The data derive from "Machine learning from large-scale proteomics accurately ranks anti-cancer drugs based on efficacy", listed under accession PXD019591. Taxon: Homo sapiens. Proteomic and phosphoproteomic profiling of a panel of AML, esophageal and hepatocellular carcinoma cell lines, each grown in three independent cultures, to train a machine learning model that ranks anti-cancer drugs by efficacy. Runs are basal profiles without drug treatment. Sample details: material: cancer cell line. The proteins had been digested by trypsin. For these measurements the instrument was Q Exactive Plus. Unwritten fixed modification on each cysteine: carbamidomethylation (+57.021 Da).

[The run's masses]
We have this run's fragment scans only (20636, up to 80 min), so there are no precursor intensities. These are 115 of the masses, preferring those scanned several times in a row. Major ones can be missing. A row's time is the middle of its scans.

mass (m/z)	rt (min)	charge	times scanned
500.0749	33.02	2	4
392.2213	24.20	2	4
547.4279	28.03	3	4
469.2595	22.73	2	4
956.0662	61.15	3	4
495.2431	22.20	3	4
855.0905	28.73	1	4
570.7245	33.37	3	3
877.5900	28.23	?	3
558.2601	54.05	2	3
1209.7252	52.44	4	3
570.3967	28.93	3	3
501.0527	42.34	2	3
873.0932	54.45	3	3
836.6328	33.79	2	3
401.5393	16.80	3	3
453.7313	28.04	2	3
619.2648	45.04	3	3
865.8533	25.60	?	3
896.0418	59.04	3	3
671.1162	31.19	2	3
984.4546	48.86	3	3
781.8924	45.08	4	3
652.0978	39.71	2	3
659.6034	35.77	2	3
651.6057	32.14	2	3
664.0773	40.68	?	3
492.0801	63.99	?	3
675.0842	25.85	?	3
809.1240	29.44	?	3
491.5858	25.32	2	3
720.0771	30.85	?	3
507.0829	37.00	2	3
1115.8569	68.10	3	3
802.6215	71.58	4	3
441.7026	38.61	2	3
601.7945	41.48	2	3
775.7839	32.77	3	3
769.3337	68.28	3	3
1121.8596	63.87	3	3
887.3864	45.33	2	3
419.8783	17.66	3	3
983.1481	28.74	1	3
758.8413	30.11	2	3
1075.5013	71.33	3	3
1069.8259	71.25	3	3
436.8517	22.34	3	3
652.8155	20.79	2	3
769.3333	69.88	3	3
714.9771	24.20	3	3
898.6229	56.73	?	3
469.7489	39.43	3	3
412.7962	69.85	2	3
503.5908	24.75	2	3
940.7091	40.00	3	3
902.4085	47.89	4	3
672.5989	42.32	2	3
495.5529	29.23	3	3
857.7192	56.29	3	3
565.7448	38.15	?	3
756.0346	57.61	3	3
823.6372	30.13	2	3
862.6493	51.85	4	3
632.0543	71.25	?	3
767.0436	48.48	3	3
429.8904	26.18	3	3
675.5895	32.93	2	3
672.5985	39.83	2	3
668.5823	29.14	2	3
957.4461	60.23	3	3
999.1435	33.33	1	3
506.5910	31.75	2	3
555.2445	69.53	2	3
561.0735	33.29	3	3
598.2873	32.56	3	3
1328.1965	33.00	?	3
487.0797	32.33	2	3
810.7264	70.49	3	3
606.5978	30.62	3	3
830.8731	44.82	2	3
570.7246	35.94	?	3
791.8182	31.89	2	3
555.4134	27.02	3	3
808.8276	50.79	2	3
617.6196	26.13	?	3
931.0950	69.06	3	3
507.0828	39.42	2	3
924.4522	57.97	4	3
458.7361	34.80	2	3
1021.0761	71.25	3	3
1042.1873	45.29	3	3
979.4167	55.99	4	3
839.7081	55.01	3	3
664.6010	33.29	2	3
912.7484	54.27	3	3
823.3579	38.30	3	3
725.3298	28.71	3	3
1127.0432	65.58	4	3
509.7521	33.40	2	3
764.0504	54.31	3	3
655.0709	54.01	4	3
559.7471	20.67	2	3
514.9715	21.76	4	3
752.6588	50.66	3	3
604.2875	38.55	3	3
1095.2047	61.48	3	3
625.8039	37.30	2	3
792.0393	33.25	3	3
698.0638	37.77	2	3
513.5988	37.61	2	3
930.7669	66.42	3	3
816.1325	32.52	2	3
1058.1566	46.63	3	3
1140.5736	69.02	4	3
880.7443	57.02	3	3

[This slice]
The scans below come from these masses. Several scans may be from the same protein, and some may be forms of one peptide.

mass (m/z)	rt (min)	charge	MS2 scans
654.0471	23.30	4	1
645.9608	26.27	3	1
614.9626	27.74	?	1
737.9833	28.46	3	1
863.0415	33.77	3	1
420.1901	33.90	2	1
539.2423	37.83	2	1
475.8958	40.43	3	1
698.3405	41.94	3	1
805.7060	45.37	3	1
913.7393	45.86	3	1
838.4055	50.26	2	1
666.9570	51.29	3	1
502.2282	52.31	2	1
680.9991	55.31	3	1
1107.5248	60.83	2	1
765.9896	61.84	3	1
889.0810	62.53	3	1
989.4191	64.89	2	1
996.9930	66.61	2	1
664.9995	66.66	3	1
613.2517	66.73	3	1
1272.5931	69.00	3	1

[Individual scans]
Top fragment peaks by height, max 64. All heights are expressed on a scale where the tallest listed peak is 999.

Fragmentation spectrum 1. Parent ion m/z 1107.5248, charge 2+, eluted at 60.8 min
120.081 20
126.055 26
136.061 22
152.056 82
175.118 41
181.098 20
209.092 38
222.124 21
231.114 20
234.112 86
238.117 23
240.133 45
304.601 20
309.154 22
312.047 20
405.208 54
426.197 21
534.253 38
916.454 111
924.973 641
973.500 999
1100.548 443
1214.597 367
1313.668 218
Ion assignments: 973.50 = y17++, 924.97 = y16++, 1100.55 = y9+, 1214.60 = y10+, 1313.67 = y11+, 916.45 = y16-NH3++, 405.21 = y3+, 175.12 = y1+, 534.25 = y4+, 309.15 = int. PPN
Suggested sequence: ST[Phospho]PPPNNLVNPVQELETER, probability 50%; S[Phospho]TPPPNNLVNPVQELETER, probability 40%
The peaks do not settle the modification site.

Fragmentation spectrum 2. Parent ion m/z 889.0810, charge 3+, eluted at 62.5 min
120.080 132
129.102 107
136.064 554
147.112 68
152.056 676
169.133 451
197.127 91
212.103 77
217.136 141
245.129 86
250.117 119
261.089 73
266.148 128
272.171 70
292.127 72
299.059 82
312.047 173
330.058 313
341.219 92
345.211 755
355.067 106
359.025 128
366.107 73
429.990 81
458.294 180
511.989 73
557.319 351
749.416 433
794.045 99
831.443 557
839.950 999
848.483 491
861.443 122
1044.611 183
Ion assignments: 345.21 = y3+, 848.48 = y7+, 749.42 = y6+, 557.32 = y10-H3PO4++, 1044.61 = y9+, 458.29 = y4+, 217.14 = a2+, 120.08 = immonium F, 129.10 = y1-H2O+, 245.13 = b2+, 292.13 = int. GFS, 147.11 = y1+
Suggested sequence: LMETSMGFSSNAPTS[Phospho]PVVYQLPTK, probability 65%; LMETSMGFSSNAPT[Phospho]SPVVYQLPTK, probability 10%
The peaks do not settle the modification site.

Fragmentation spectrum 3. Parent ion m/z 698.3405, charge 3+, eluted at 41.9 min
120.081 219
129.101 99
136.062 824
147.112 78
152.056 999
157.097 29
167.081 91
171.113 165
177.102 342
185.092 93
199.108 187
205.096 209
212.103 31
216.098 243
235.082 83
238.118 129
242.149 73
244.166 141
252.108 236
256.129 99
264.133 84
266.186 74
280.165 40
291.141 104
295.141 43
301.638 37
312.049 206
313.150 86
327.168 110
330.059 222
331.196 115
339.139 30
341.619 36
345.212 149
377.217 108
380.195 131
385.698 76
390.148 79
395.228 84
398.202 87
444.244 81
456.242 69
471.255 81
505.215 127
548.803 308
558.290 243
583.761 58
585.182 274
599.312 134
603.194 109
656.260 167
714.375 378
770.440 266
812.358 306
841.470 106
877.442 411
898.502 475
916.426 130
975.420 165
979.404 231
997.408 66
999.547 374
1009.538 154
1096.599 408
Ion assignments: 898.50 = y10+, 1096.60 = y12+, 999.55 = y11+, 548.80 = y12++, 585.18 = b5-H2O+, 770.44 = y8+, 252.11 = b2+, 979.40 = b9-H2O+, 244.17 = y2+, 916.43 = b19-H2O++, 238.12 = int. PTG-H2O, 505.22 = b5-H3PO4+, 331.20 = y3+, 327.17 = int. PTGA, 603.19 = b5+, 377.22 = y8-NH3++, 841.47 = y9+, 256.13 = int. PTG, 129.10 = y1-H2O+, 398.20 = int. PTGAA, 395.23 = int. PPVT, 235.08 = b2-NH3+, 390.15 = b7-H2O++, 147.11 = y1+, 456.24 = int. PSLAS, 997.41 = b9+, 301.64 = b6-H3PO4++, 341.62 = b6-H2O++, 339.14 = b3+, 157.10 = y3-H2O++
Suggested sequence: NHSPS[Phospho]PPVTPTGAAPSLASPK, probability 70%; NHS[Phospho]PSPPVTPTGAAPSLASPK, probability 30%
The peaks do not settle the modification site.

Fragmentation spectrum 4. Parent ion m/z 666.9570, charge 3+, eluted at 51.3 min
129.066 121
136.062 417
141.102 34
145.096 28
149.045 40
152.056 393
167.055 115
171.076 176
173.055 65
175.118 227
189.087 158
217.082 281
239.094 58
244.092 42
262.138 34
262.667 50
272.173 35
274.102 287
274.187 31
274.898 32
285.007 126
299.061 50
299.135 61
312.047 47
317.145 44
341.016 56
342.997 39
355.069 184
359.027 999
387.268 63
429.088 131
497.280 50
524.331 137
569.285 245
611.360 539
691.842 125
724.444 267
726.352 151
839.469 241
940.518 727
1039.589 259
Ion assignments: 940.52 = y8+, 611.36 = y5+, 274.10 = b3+, 217.08 = b2+, 724.44 = y6+, 1039.59 = y9+, 839.47 = y7+, 175.12 = y1+, 189.09 = a2+, 524.33 = y4+, 691.84 = y12-H3PO4++, 129.07 = int. GA, 173.06 = int. DG, 387.27 = y3+, 262.67 = y4++, 244.09 = int. DGA, 274.19 = y2+
Suggested sequence: TDGASSS[Phospho]NCVTDISHLVR, probability 75%; TDGAS[Phospho]SSNCVTDISHLVR, probability 10%; TDGASS[Phospho]SNCVTDISHLVR, probability 10%
The peaks do not settle the modification site.

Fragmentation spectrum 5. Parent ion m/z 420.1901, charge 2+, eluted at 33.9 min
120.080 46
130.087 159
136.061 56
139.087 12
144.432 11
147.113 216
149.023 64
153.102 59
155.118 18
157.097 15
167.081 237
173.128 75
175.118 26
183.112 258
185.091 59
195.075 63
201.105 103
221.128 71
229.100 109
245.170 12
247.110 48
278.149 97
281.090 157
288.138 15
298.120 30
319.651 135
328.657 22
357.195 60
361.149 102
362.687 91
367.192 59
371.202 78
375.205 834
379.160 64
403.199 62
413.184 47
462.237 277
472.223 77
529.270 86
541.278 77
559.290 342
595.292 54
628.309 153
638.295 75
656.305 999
Ion assignments: 375.21 = y3+, 559.29 = y5+, 462.24 = y4+, 183.11 = b2-H3PO4+, 167.08 = int. PS-H2O, 147.11 = y1+, 130.09 = y1-NH3+, 281.09 = b2+, 628.31 = y6-H3PO4+, 229.10 = int. PM, 201.11 = int. PM-CO, 278.15 = y2+, 371.20 = parent-H3PO4++, 541.28 = y5-H2O+, 357.20 = y3-H2O+, 367.19 = b4-H3PO4+, 185.09 = int. PS, 595.29 = b6-H3PO4+, 413.18 = int. PSPM, 157.10 = int. PS-CO
Suggested sequence: LS[Phospho]PSPMK, probability 99%

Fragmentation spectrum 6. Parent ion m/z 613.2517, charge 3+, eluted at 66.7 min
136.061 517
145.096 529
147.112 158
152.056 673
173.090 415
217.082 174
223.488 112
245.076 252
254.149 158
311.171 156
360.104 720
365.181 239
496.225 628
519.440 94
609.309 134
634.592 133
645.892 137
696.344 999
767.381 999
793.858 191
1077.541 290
Ion assignments: 696.34 = y6+, 767.38 = y7+, 360.10 = int. DED, 496.23 = y4+, 145.10 = a2+, 173.09 = b2+, 1077.54 = y10-H3PO4+, 245.08 = int. DE, 365.18 = y3+, 217.08 = int. TD, 147.11 = y1+, 609.31 = y5+
Suggested sequence: ATDEDMQS[Phospho]LASLMSMK, probability 95%

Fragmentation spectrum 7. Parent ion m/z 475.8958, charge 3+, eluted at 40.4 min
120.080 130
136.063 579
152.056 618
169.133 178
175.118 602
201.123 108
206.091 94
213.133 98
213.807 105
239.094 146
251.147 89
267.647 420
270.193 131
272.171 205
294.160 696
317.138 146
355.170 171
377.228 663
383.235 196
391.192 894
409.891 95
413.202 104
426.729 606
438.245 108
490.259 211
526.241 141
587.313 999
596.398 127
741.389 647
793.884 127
Ion assignments: 587.31 = y5+, 391.19 = y3+, 294.16 = y5++, 741.39 = b7-H3PO4+, 175.12 = y1+, 490.26 = y4+, 270.19 = b2+, 201.12 = int. LS, 413.20 = int. PVSE
Suggested sequence: RLSSLS[Phospho]DPVSER, probability 35%; RLSS[Phospho]LSDPVSER, probability 35%; RLS[Phospho]SLSDPVSER, probability 20%
The peaks do not settle the modification site.

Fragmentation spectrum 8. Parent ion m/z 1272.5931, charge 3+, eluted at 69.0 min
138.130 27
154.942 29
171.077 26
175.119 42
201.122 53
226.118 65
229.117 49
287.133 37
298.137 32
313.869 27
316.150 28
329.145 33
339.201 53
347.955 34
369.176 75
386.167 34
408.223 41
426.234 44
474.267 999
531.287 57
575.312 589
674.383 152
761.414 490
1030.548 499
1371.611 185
Ion assignments: 474.27 = y4+, 575.31 = y5+, 1030.55 = y10+, 761.41 = y7+, 1371.61 = y13+, 674.38 = y6+, 369.18 = b4-H2O+, 226.12 = int. PQ, 339.20 = int. PQL, 201.12 = a2+, 229.12 = b2+, 426.23 = int. SPQL, 175.12 = y1+, 287.13 = int. SAQ, 386.17 = int. AQEG, 329.15 = int. AQE, 298.14 = b3-H2O+, 316.15 = b3+
Suggested sequence: DISAQEGASPASLMAMGTTSPQLSLSSS[Phospho]PTASVTPTTR, probability 45%; DISAQEGASPASLMAMGTTSPQLSLSS[Phospho]SPTASVTPTTR, probability 5%; DISAQEGASPASLMAMGTTSPQLSLS[Phospho]SSPTASVTPTTR, probability 5%
The peaks do not settle the modification site.

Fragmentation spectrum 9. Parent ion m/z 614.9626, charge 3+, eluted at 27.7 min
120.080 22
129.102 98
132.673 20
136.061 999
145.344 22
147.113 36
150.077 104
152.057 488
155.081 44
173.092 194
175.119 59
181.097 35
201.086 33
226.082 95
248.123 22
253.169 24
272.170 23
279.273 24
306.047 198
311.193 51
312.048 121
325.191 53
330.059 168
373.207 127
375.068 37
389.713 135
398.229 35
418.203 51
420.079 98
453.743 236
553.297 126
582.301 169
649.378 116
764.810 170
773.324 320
Ion assignments: 453.74 = b7++, 582.30 = parent-H3PO4+++, 389.71 = b6++, 373.21 = y3+, 553.30 = y5-H3PO4+, 649.38 = b5+, 129.10 = y1-H2O+, 325.19 = b5++, 147.11 = y1+
Suggested sequence: LRLEHEQASQPT[Phospho]PEK, probability 85%

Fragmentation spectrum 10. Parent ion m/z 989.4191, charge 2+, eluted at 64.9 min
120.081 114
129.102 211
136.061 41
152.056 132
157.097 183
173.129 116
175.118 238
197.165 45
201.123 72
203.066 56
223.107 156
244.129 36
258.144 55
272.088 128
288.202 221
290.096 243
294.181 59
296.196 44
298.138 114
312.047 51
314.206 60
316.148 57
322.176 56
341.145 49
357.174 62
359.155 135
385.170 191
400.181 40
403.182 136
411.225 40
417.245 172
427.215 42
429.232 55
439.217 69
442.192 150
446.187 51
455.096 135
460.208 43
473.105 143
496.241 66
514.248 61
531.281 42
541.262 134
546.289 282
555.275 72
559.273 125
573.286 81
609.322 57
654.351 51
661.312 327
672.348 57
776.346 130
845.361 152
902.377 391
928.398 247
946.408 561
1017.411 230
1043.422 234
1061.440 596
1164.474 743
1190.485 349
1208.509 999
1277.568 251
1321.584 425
Ion assignments: 1208.51 = y10-H3PO4+, 1061.44 = y9-H3PO4+, 946.41 = y8-H3PO4+, 1321.58 = y11-H3PO4+, 902.38 = y15-H2O++, 661.31 = y5+, 546.29 = y4+, 290.10 = int. SDS, 175.12 = y1+, 288.20 = y2+, 129.10 = a2+, 157.10 = b2+, 417.25 = y3+, 845.36 = y7-H3PO4+, 403.18 = int. SDSL, 359.16 = b4+, 541.26 = b6-H2O+, 776.35 = y6+, 272.09 = int. SDS-H2O, 559.27 = b6+, 173.13 = int. SL-CO, 120.08 = immonium F, 298.14 = int. DSL-H2O, 201.12 = int. SL, 314.21 = int. SLL, 672.35 = b7+, 316.15 = int. DSL, 203.07 = int. SD, 429.23 = int. DSLL, 446.19 = b5+, 654.35 = b7-H2O+, 341.15 = b4-H2O+, 296.20 = int. SLL-H2O, 244.13 = b3+
Suggested sequence: GVSDSLLFDTS[Phospho]DDEELR, probability 95%

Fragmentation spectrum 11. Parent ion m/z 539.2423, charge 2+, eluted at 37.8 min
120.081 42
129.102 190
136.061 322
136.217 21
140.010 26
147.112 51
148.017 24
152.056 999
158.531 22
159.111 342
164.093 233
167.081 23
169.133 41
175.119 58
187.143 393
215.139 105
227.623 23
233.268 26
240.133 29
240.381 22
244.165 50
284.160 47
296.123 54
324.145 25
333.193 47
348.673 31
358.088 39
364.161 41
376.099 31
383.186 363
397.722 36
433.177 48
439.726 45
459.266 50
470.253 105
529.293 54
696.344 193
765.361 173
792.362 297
Ion assignments: 187.14 = a2+, 383.19 = y6-H3PO4++, 696.34 = y5+, 129.10 = y1-H2O+, 765.36 = y6-H3PO4+, 470.25 = y3+, 215.14 = b2+, 147.11 = y1+, 284.16 = b3-H3PO4+, 333.19 = y2+, 439.73 = y7-H3PO4++, 364.16 = int. PEH, 348.67 = y5++
Suggested sequence: TLS[Phospho]PEHWK, probability 99%

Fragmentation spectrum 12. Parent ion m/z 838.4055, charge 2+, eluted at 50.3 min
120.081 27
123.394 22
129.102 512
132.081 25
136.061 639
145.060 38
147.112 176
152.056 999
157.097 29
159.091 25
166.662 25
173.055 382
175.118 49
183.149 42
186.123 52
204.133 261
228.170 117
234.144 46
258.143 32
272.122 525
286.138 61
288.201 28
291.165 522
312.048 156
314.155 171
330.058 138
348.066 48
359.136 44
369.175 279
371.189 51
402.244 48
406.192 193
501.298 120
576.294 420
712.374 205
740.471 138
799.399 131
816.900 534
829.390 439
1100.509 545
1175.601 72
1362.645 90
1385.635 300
Ion assignments: 1100.51 = b9+, 291.17 = y3+, 129.10 = y1-H2O+, 829.39 = parent-H2O++, 576.29 = y6+, 1385.64 = b12+, 204.13 = y2+, 712.37 = b6+, 406.19 = y4+, 147.11 = y1+, 314.16 = b2+, 799.40 = b7+, 1362.65 = y13+, 286.14 = int. PTS, 186.12 = y2-H2O+, 359.14 = int. WDG, 159.09 = immonium W
Suggested sequence: [Carbamyl]-NRPTSISWDGLDSGK, probability 80%

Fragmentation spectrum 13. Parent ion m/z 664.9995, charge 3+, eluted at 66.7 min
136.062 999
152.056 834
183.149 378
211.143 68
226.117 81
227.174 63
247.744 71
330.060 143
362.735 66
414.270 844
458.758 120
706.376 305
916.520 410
Ion assignments: 414.27 = y4+, 916.52 = y8+, 706.38 = y6+, 458.76 = y8++
Suggested sequence: INAWNS[Phospho]PTLPIYEPGLK, probability 55%; INAWNSPT[Phospho]LPIYEPGLK, probability 5%
The peaks do not settle the modification site.

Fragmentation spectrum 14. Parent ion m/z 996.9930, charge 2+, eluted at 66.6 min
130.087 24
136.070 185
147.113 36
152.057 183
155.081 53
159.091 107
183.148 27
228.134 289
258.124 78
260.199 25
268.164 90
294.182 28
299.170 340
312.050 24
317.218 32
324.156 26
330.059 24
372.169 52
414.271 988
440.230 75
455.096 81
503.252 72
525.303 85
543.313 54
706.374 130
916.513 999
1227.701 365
Ion assignments: 916.51 = y8+, 414.27 = y4+, 1227.70 = y11+, 299.17 = b3+, 228.13 = b2+, 706.37 = y6+, 159.09 = immonium W, 268.16 = int. PGL, 525.30 = y5-H2O+, 258.12 = int. AW, 503.25 = int. PIYE, 543.31 = y5+, 155.08 = int. PG, 372.17 = int. NAW, 147.11 = y1+, 317.22 = y3+, 260.20 = y2+, 130.09 = y1-NH3+
Suggested sequence: INAWNS[Phospho]PTLPIYEPGLK, probability 99%

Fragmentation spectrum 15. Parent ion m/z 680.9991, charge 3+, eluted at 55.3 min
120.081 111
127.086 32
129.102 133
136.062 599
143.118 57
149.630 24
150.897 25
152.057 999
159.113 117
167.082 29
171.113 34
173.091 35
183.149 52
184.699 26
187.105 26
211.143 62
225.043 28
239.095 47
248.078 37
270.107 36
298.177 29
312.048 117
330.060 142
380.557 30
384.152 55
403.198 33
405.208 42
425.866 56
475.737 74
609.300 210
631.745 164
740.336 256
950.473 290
Ion assignments: 950.47 = y9+, 740.34 = y7+, 609.30 = y6+, 129.10 = y1-H2O+, 120.08 = immonium F, 475.74 = y9++, 143.12 = a2+, 405.21 = y4+, 171.11 = b2+, 298.18 = int. PSL
Suggested sequence: LGGKPSSPSLS[Phospho]PLMGFGSNK, probability 45%; LGGKPSS[Phospho]PSLSPLMGFGSNK, probability 25%; LGGKPSSPS[Phospho]LSPLMGFGSNK, probability 10%; LGGKPS[Phospho]SPSLSPLMGFGSNK, probability 10%
The peaks do not settle the modification site.

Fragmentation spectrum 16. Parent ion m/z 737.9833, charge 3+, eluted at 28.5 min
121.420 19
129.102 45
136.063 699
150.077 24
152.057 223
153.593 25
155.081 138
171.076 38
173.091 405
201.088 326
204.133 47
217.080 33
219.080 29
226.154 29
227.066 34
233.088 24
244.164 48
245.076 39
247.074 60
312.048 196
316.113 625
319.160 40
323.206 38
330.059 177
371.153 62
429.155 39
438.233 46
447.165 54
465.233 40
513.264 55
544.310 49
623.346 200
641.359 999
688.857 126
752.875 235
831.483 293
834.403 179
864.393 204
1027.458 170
Ion assignments: 641.36 = y6+, 316.11 = b3+, 173.09 = a2+, 201.09 = b2+, 752.88 = y15-H3PO4++, 623.35 = y6-H2O+, 834.40 = y16-H3PO4++, 247.07 = int. DM, 447.17 = int. AT[Phospho]PP, 544.31 = y5+, 204.13 = y2+, 438.23 = int. PPKD, 129.10 = y1-H2O+, 319.16 = y3+, 245.08 = int. ED, 323.21 = int. PPK, 227.07 = int. ED-H2O, 217.08 = int. ED-CO, 219.08 = int. DM-CO, 226.15 = int. PK
Suggested sequence: AEDMYSAQSHQAAT[Phospho]PPKDGK, probability 70%; AEDMYS[Phospho]AQSHQAATPPKDGK, probability 10%; AEDMYSAQS[Phospho]HQAATPPKDGK, probability 10%
The peaks do not settle the modification site.

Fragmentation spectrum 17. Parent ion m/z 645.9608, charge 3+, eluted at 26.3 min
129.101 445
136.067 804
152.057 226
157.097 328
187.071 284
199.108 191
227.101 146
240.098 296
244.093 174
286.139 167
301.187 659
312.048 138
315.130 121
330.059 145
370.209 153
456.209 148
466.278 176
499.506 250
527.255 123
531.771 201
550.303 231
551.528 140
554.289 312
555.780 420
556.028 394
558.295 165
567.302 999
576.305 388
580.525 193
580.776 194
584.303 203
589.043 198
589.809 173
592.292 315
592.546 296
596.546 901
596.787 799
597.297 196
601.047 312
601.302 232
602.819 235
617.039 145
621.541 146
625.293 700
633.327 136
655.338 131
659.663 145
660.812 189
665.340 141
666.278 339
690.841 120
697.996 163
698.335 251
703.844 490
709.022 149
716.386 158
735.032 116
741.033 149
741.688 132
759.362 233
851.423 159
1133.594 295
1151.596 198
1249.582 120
Ion assignments: 625.29 = y11++, 301.19 = y3+, 129.10 = a2+, 576.31 = y11-H3PO4++, 157.10 = b2+, 584.30 = int. PTQEK, 1151.60 = y11-H3PO4+, 660.81 = y12++, 286.14 = b3+, 370.21 = y4-H3PO4+, 456.21 = int. PTQE, 655.34 = y13-H3PO4++, 315.13 = int. GEQ, 1249.58 = y11+
Suggested sequence: VGEQDSAPTQEKPTS[Phospho]PGK, probability 85%

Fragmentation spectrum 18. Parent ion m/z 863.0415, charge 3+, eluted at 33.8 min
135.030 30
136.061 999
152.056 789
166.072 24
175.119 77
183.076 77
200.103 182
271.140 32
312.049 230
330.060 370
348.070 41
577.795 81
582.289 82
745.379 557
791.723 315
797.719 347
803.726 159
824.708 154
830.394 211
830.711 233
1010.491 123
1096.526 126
Ion assignments: 745.38 = y14++, 200.10 = b2+, 577.80 = y11++, 183.08 = b2-NH3+, 175.12 = y1+, 271.14 = b3+
Suggested sequence: AQATGS[Phospho]PHTS[Phospho]PTHGGGRPMPMPVR, probability 40%; AQAT[Phospho]GSPHTS[Phospho]PTHGGGRPMPMPVR, probability 5%
The peaks do not settle the modification site.

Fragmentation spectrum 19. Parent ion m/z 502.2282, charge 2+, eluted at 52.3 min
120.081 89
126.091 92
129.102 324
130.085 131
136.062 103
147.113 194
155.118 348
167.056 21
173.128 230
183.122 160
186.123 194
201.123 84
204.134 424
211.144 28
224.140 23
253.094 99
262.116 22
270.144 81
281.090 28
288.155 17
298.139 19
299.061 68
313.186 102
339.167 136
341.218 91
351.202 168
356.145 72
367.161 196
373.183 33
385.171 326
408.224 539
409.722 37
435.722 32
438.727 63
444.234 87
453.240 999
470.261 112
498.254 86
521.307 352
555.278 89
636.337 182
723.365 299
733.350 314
Ion assignments: 453.24 = parent-H3PO4++, 408.22 = y4+, 204.13 = y2+, 521.31 = y5+, 385.17 = b4-H3PO4+, 129.10 = y1-H2O+, 723.37 = y7+, 173.13 = int. LS-CO, 186.12 = y2-H2O+, 147.11 = y1+, 636.34 = y6+, 351.20 = y3+, 130.09 = y1-NH3+, 253.09 = a2+, 555.28 = b6-H3PO4+, 120.08 = immonium F, 498.25 = b5-H3PO4+, 201.12 = int. LS, 270.14 = b3-H3PO4+, 409.72 = y8-H2O++, 281.09 = b2+, 262.12 = int. GFG
Suggested sequence: S[Phospho]LSDIGFGK, probability 90%; SLS[Phospho]DIGFGK, probability 10%
The peaks do not settle the modification site.

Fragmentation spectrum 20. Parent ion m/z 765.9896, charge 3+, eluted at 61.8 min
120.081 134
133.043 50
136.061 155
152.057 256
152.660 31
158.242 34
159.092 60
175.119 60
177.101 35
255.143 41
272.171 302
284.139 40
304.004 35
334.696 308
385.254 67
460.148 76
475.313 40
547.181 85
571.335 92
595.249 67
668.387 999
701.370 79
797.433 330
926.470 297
Ion assignments: 668.39 = y5+, 797.43 = y6+, 334.70 = y5++, 272.17 = y2+, 926.47 = y7+, 571.34 = y4+, 460.15 = int. PCSD, 385.25 = y3+, 159.09 = immonium W, 175.12 = y1+, 133.04 = immonium C(cam), 255.14 = y2-NH3+, 284.14 = int. PW
Suggested sequence: SGSSPSQS[Phospho]PCSDLEEPWLPR, probability 35%; SGSS[Phospho]PSQSPCSDLEEPWLPR, probability 25%; SGSSPSQSPCS[Phospho]DLEEPWLPR, probability 5%; SGSSPS[Phospho]QSPCSDLEEPWLPR, probability 5%
The peaks do not settle the modification site.

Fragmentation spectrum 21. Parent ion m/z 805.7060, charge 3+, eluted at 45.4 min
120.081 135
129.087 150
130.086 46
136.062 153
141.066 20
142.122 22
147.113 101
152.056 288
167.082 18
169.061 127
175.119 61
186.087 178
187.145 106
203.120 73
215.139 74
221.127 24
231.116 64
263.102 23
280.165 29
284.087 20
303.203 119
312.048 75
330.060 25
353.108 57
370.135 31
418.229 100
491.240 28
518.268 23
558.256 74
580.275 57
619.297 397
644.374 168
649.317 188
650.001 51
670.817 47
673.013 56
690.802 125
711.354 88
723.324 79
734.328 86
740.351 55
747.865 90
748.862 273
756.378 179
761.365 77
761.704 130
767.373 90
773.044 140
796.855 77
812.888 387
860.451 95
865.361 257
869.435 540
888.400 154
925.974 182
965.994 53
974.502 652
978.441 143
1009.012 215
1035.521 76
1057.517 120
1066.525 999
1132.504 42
Ion assignments: 1066.53 = y18-H3PO4++, 974.50 = y16++, 869.44 = y14++, 619.30 = y5+, 812.89 = y13++, 748.86 = y12++, 865.36 = y7+, 1009.01 = y17-H3PO4++, 925.97 = y15++, 186.09 = b2+, 978.44 = y8+, 773.04 = parent-H3PO4+++, 169.06 = b2-NH3+, 734.33 = y6+, 558.26 = y9++, 175.12 = y1+, 580.28 = b6-H3PO4+, 740.35 = y12-NH3++, 965.99 = y16-NH3++, 670.82 = y11++, 370.14 = b4-H3PO4+, 491.24 = y4+, 284.09 = b3-NH3+
Suggested sequence: GQDS[Phospho]PLLQRPQHLMDQGQMR, probability 99%

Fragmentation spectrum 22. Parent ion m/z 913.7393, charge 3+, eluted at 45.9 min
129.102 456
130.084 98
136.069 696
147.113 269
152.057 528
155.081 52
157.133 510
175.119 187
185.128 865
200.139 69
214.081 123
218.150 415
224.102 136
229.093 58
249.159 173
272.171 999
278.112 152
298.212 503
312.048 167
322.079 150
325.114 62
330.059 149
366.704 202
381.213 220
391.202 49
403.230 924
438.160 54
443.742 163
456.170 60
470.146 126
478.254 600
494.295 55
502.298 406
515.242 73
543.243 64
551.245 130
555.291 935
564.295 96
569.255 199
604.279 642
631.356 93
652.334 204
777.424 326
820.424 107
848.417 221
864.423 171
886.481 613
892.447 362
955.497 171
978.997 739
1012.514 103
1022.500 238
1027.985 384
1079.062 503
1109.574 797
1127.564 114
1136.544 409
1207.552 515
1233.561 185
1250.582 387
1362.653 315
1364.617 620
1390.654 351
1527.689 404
Ion assignments: 555.29 = y11-H3PO4++, 1109.57 = y11-H3PO4+, 979.00 = y19-H3PO4++, 604.28 = y11++, 886.48 = y8+, 478.25 = y9-H3PO4++, 1207.55 = y11+, 1079.06 = y21-H3PO4++, 129.10 = y1-H2O+, 218.15 = y2+, 1027.99 = y19++, 1390.65 = y13-NH3+, 147.11 = y1+, 381.21 = y3+, 366.70 = y6++, 955.50 = y9-H3PO4+, 443.74 = y8++, 322.08 = int. PGS[Phospho], 1012.51 = y10-H3PO4+, 130.08 = y1-NH3+, 200.14 = y2-H2O+, 494.30 = y4+
Suggested sequence: TS[Phospho]SESIYSRPGSSIPGS[Phospho]PGHTIYAK, probability 55%; TSS[Phospho]ESIYSRPGSSIPGS[Phospho]PGHTIYAK, probability 15%; T[Phospho]SSESIYSRPGSSIPGS[Phospho]PGHTIYAK, probability 15%
The peaks do not settle the modification site.

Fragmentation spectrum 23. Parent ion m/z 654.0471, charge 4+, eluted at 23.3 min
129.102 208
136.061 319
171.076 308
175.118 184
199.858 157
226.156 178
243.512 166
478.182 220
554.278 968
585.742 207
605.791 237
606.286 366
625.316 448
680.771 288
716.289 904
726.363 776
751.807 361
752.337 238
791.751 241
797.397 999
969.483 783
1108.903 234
Ion assignments: 797.40 = y8+, 554.28 = y5+, 716.29 = b16++, 969.48 = y10+, 726.36 = y7+, 625.32 = y6+, 751.81 = b17++, 680.77 = b15++, 175.12 = y1+
Suggested sequence: NT[Phospho]PHRGSSAGGGGSGAAAATAATAGGQHR, probability 45%; NTPHRGSS[Phospho]AGGGGSGAAAATAATAGGQHR, probability 15%; NTPHRGS[Phospho]SAGGGGSGAAAATAATAGGQHR, probability 15%; NTPHRGSSAGGGGS[Phospho]GAAAATAATAGGQHR, probability 10%
The peaks do not settle the modification site.

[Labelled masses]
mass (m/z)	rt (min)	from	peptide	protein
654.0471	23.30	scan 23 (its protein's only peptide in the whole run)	NT[Phospho]PHRGSSAGGGGSGAAAATAATAGGQHR (site uncertain)	IFRD1 (rests on one peptide)
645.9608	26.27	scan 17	VGEQDSAPTQEKPTS[Phospho]PGK	SORBS1
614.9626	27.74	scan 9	LRLEHEQASQPT[Phospho]PEK	DTNA (or a close relative)
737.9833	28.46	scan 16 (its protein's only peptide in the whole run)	AEDMYSAQSHQAAT[Phospho]PPKDGK (site uncertain)	GPRC5C (rests on one peptide)
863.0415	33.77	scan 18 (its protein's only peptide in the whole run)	AQATGS[Phospho]PHTS[Phospho]PTHGGGRPMPMPVR (only a guess)	DTNB, if the peptide is right (rests on one peptide)
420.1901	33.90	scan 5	LS[Phospho]PSPMK	SPECC1L
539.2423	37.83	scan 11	TLS[Phospho]PEHWK	CHAMP1
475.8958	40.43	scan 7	RLSSLS[Phospho]DPVSER (site uncertain)	SORBS1
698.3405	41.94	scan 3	NHSPS[Phospho]PPVTPTGAAPSLASPK (site uncertain)	NHSL1
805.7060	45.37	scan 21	GQDS[Phospho]PLLQRPQHLMDQGQMR	ARFGEF3
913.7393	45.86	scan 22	TS[Phospho]SESIYSRPGSSIPGS[Phospho]PGHTIYAK (site uncertain)	ABLIM1
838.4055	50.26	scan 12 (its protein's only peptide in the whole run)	[Carbamyl]-NRPTSISWDGLDSGK (uncertain)	PEBP1, if the peptide is right (rests on one peptide)
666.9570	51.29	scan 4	TDGASSS[Phospho]NCVTDISHLVR (site uncertain)	NASP
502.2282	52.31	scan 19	S[Phospho]LSDIGFGK (site uncertain)	CDK18
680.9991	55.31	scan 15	LGGKPSSPSLS[Phospho]PLMGFGSNK (site uncertain)	PARD3B
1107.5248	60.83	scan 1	ST[Phospho]PPPNNLVNPVQELETER (site uncertain)	EHBP1
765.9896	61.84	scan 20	SGSSPSQS[Phospho]PCSDLEEPWLPR (only a guess)	NHSL1, if the peptide is right
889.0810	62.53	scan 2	LMETSMGFSSNAPTS[Phospho]PVVYQLPTK (uncertain)	MGA, if the peptide is right
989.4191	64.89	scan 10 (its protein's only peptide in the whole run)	GVSDSLLFDTS[Phospho]DDEELR	FEZ2 (rests on one peptide)
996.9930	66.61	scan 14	INAWNS[Phospho]PTLPIYEPGLK	UGDH
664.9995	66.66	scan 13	INAWNS[Phospho]PTLPIYEPGLK (uncertain)	UGDH, if the peptide is right
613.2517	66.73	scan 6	ATDEDMQS[Phospho]LASLMSMK	EHBP1
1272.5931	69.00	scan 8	DISAQEGASPASLMAMGTTSPQLSLSSS[Phospho]PTASVTPTTR (only a guess)	SPECC1L, if the peptide is right

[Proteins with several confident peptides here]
- Scans 1 and 6: 2 peptides of EH domain-binding protein 1 (EHBP1, Q8NDI1). These scans cover residues 164-179 and 377-395 of its 1231 residues.
- Scans 7 and 17: 2 peptides of Sorbin and SH3 domain-containing protein 1 (SORBS1, Q9BX66). These scans cover residues 323-334 and 336-353 of its 1292 residues.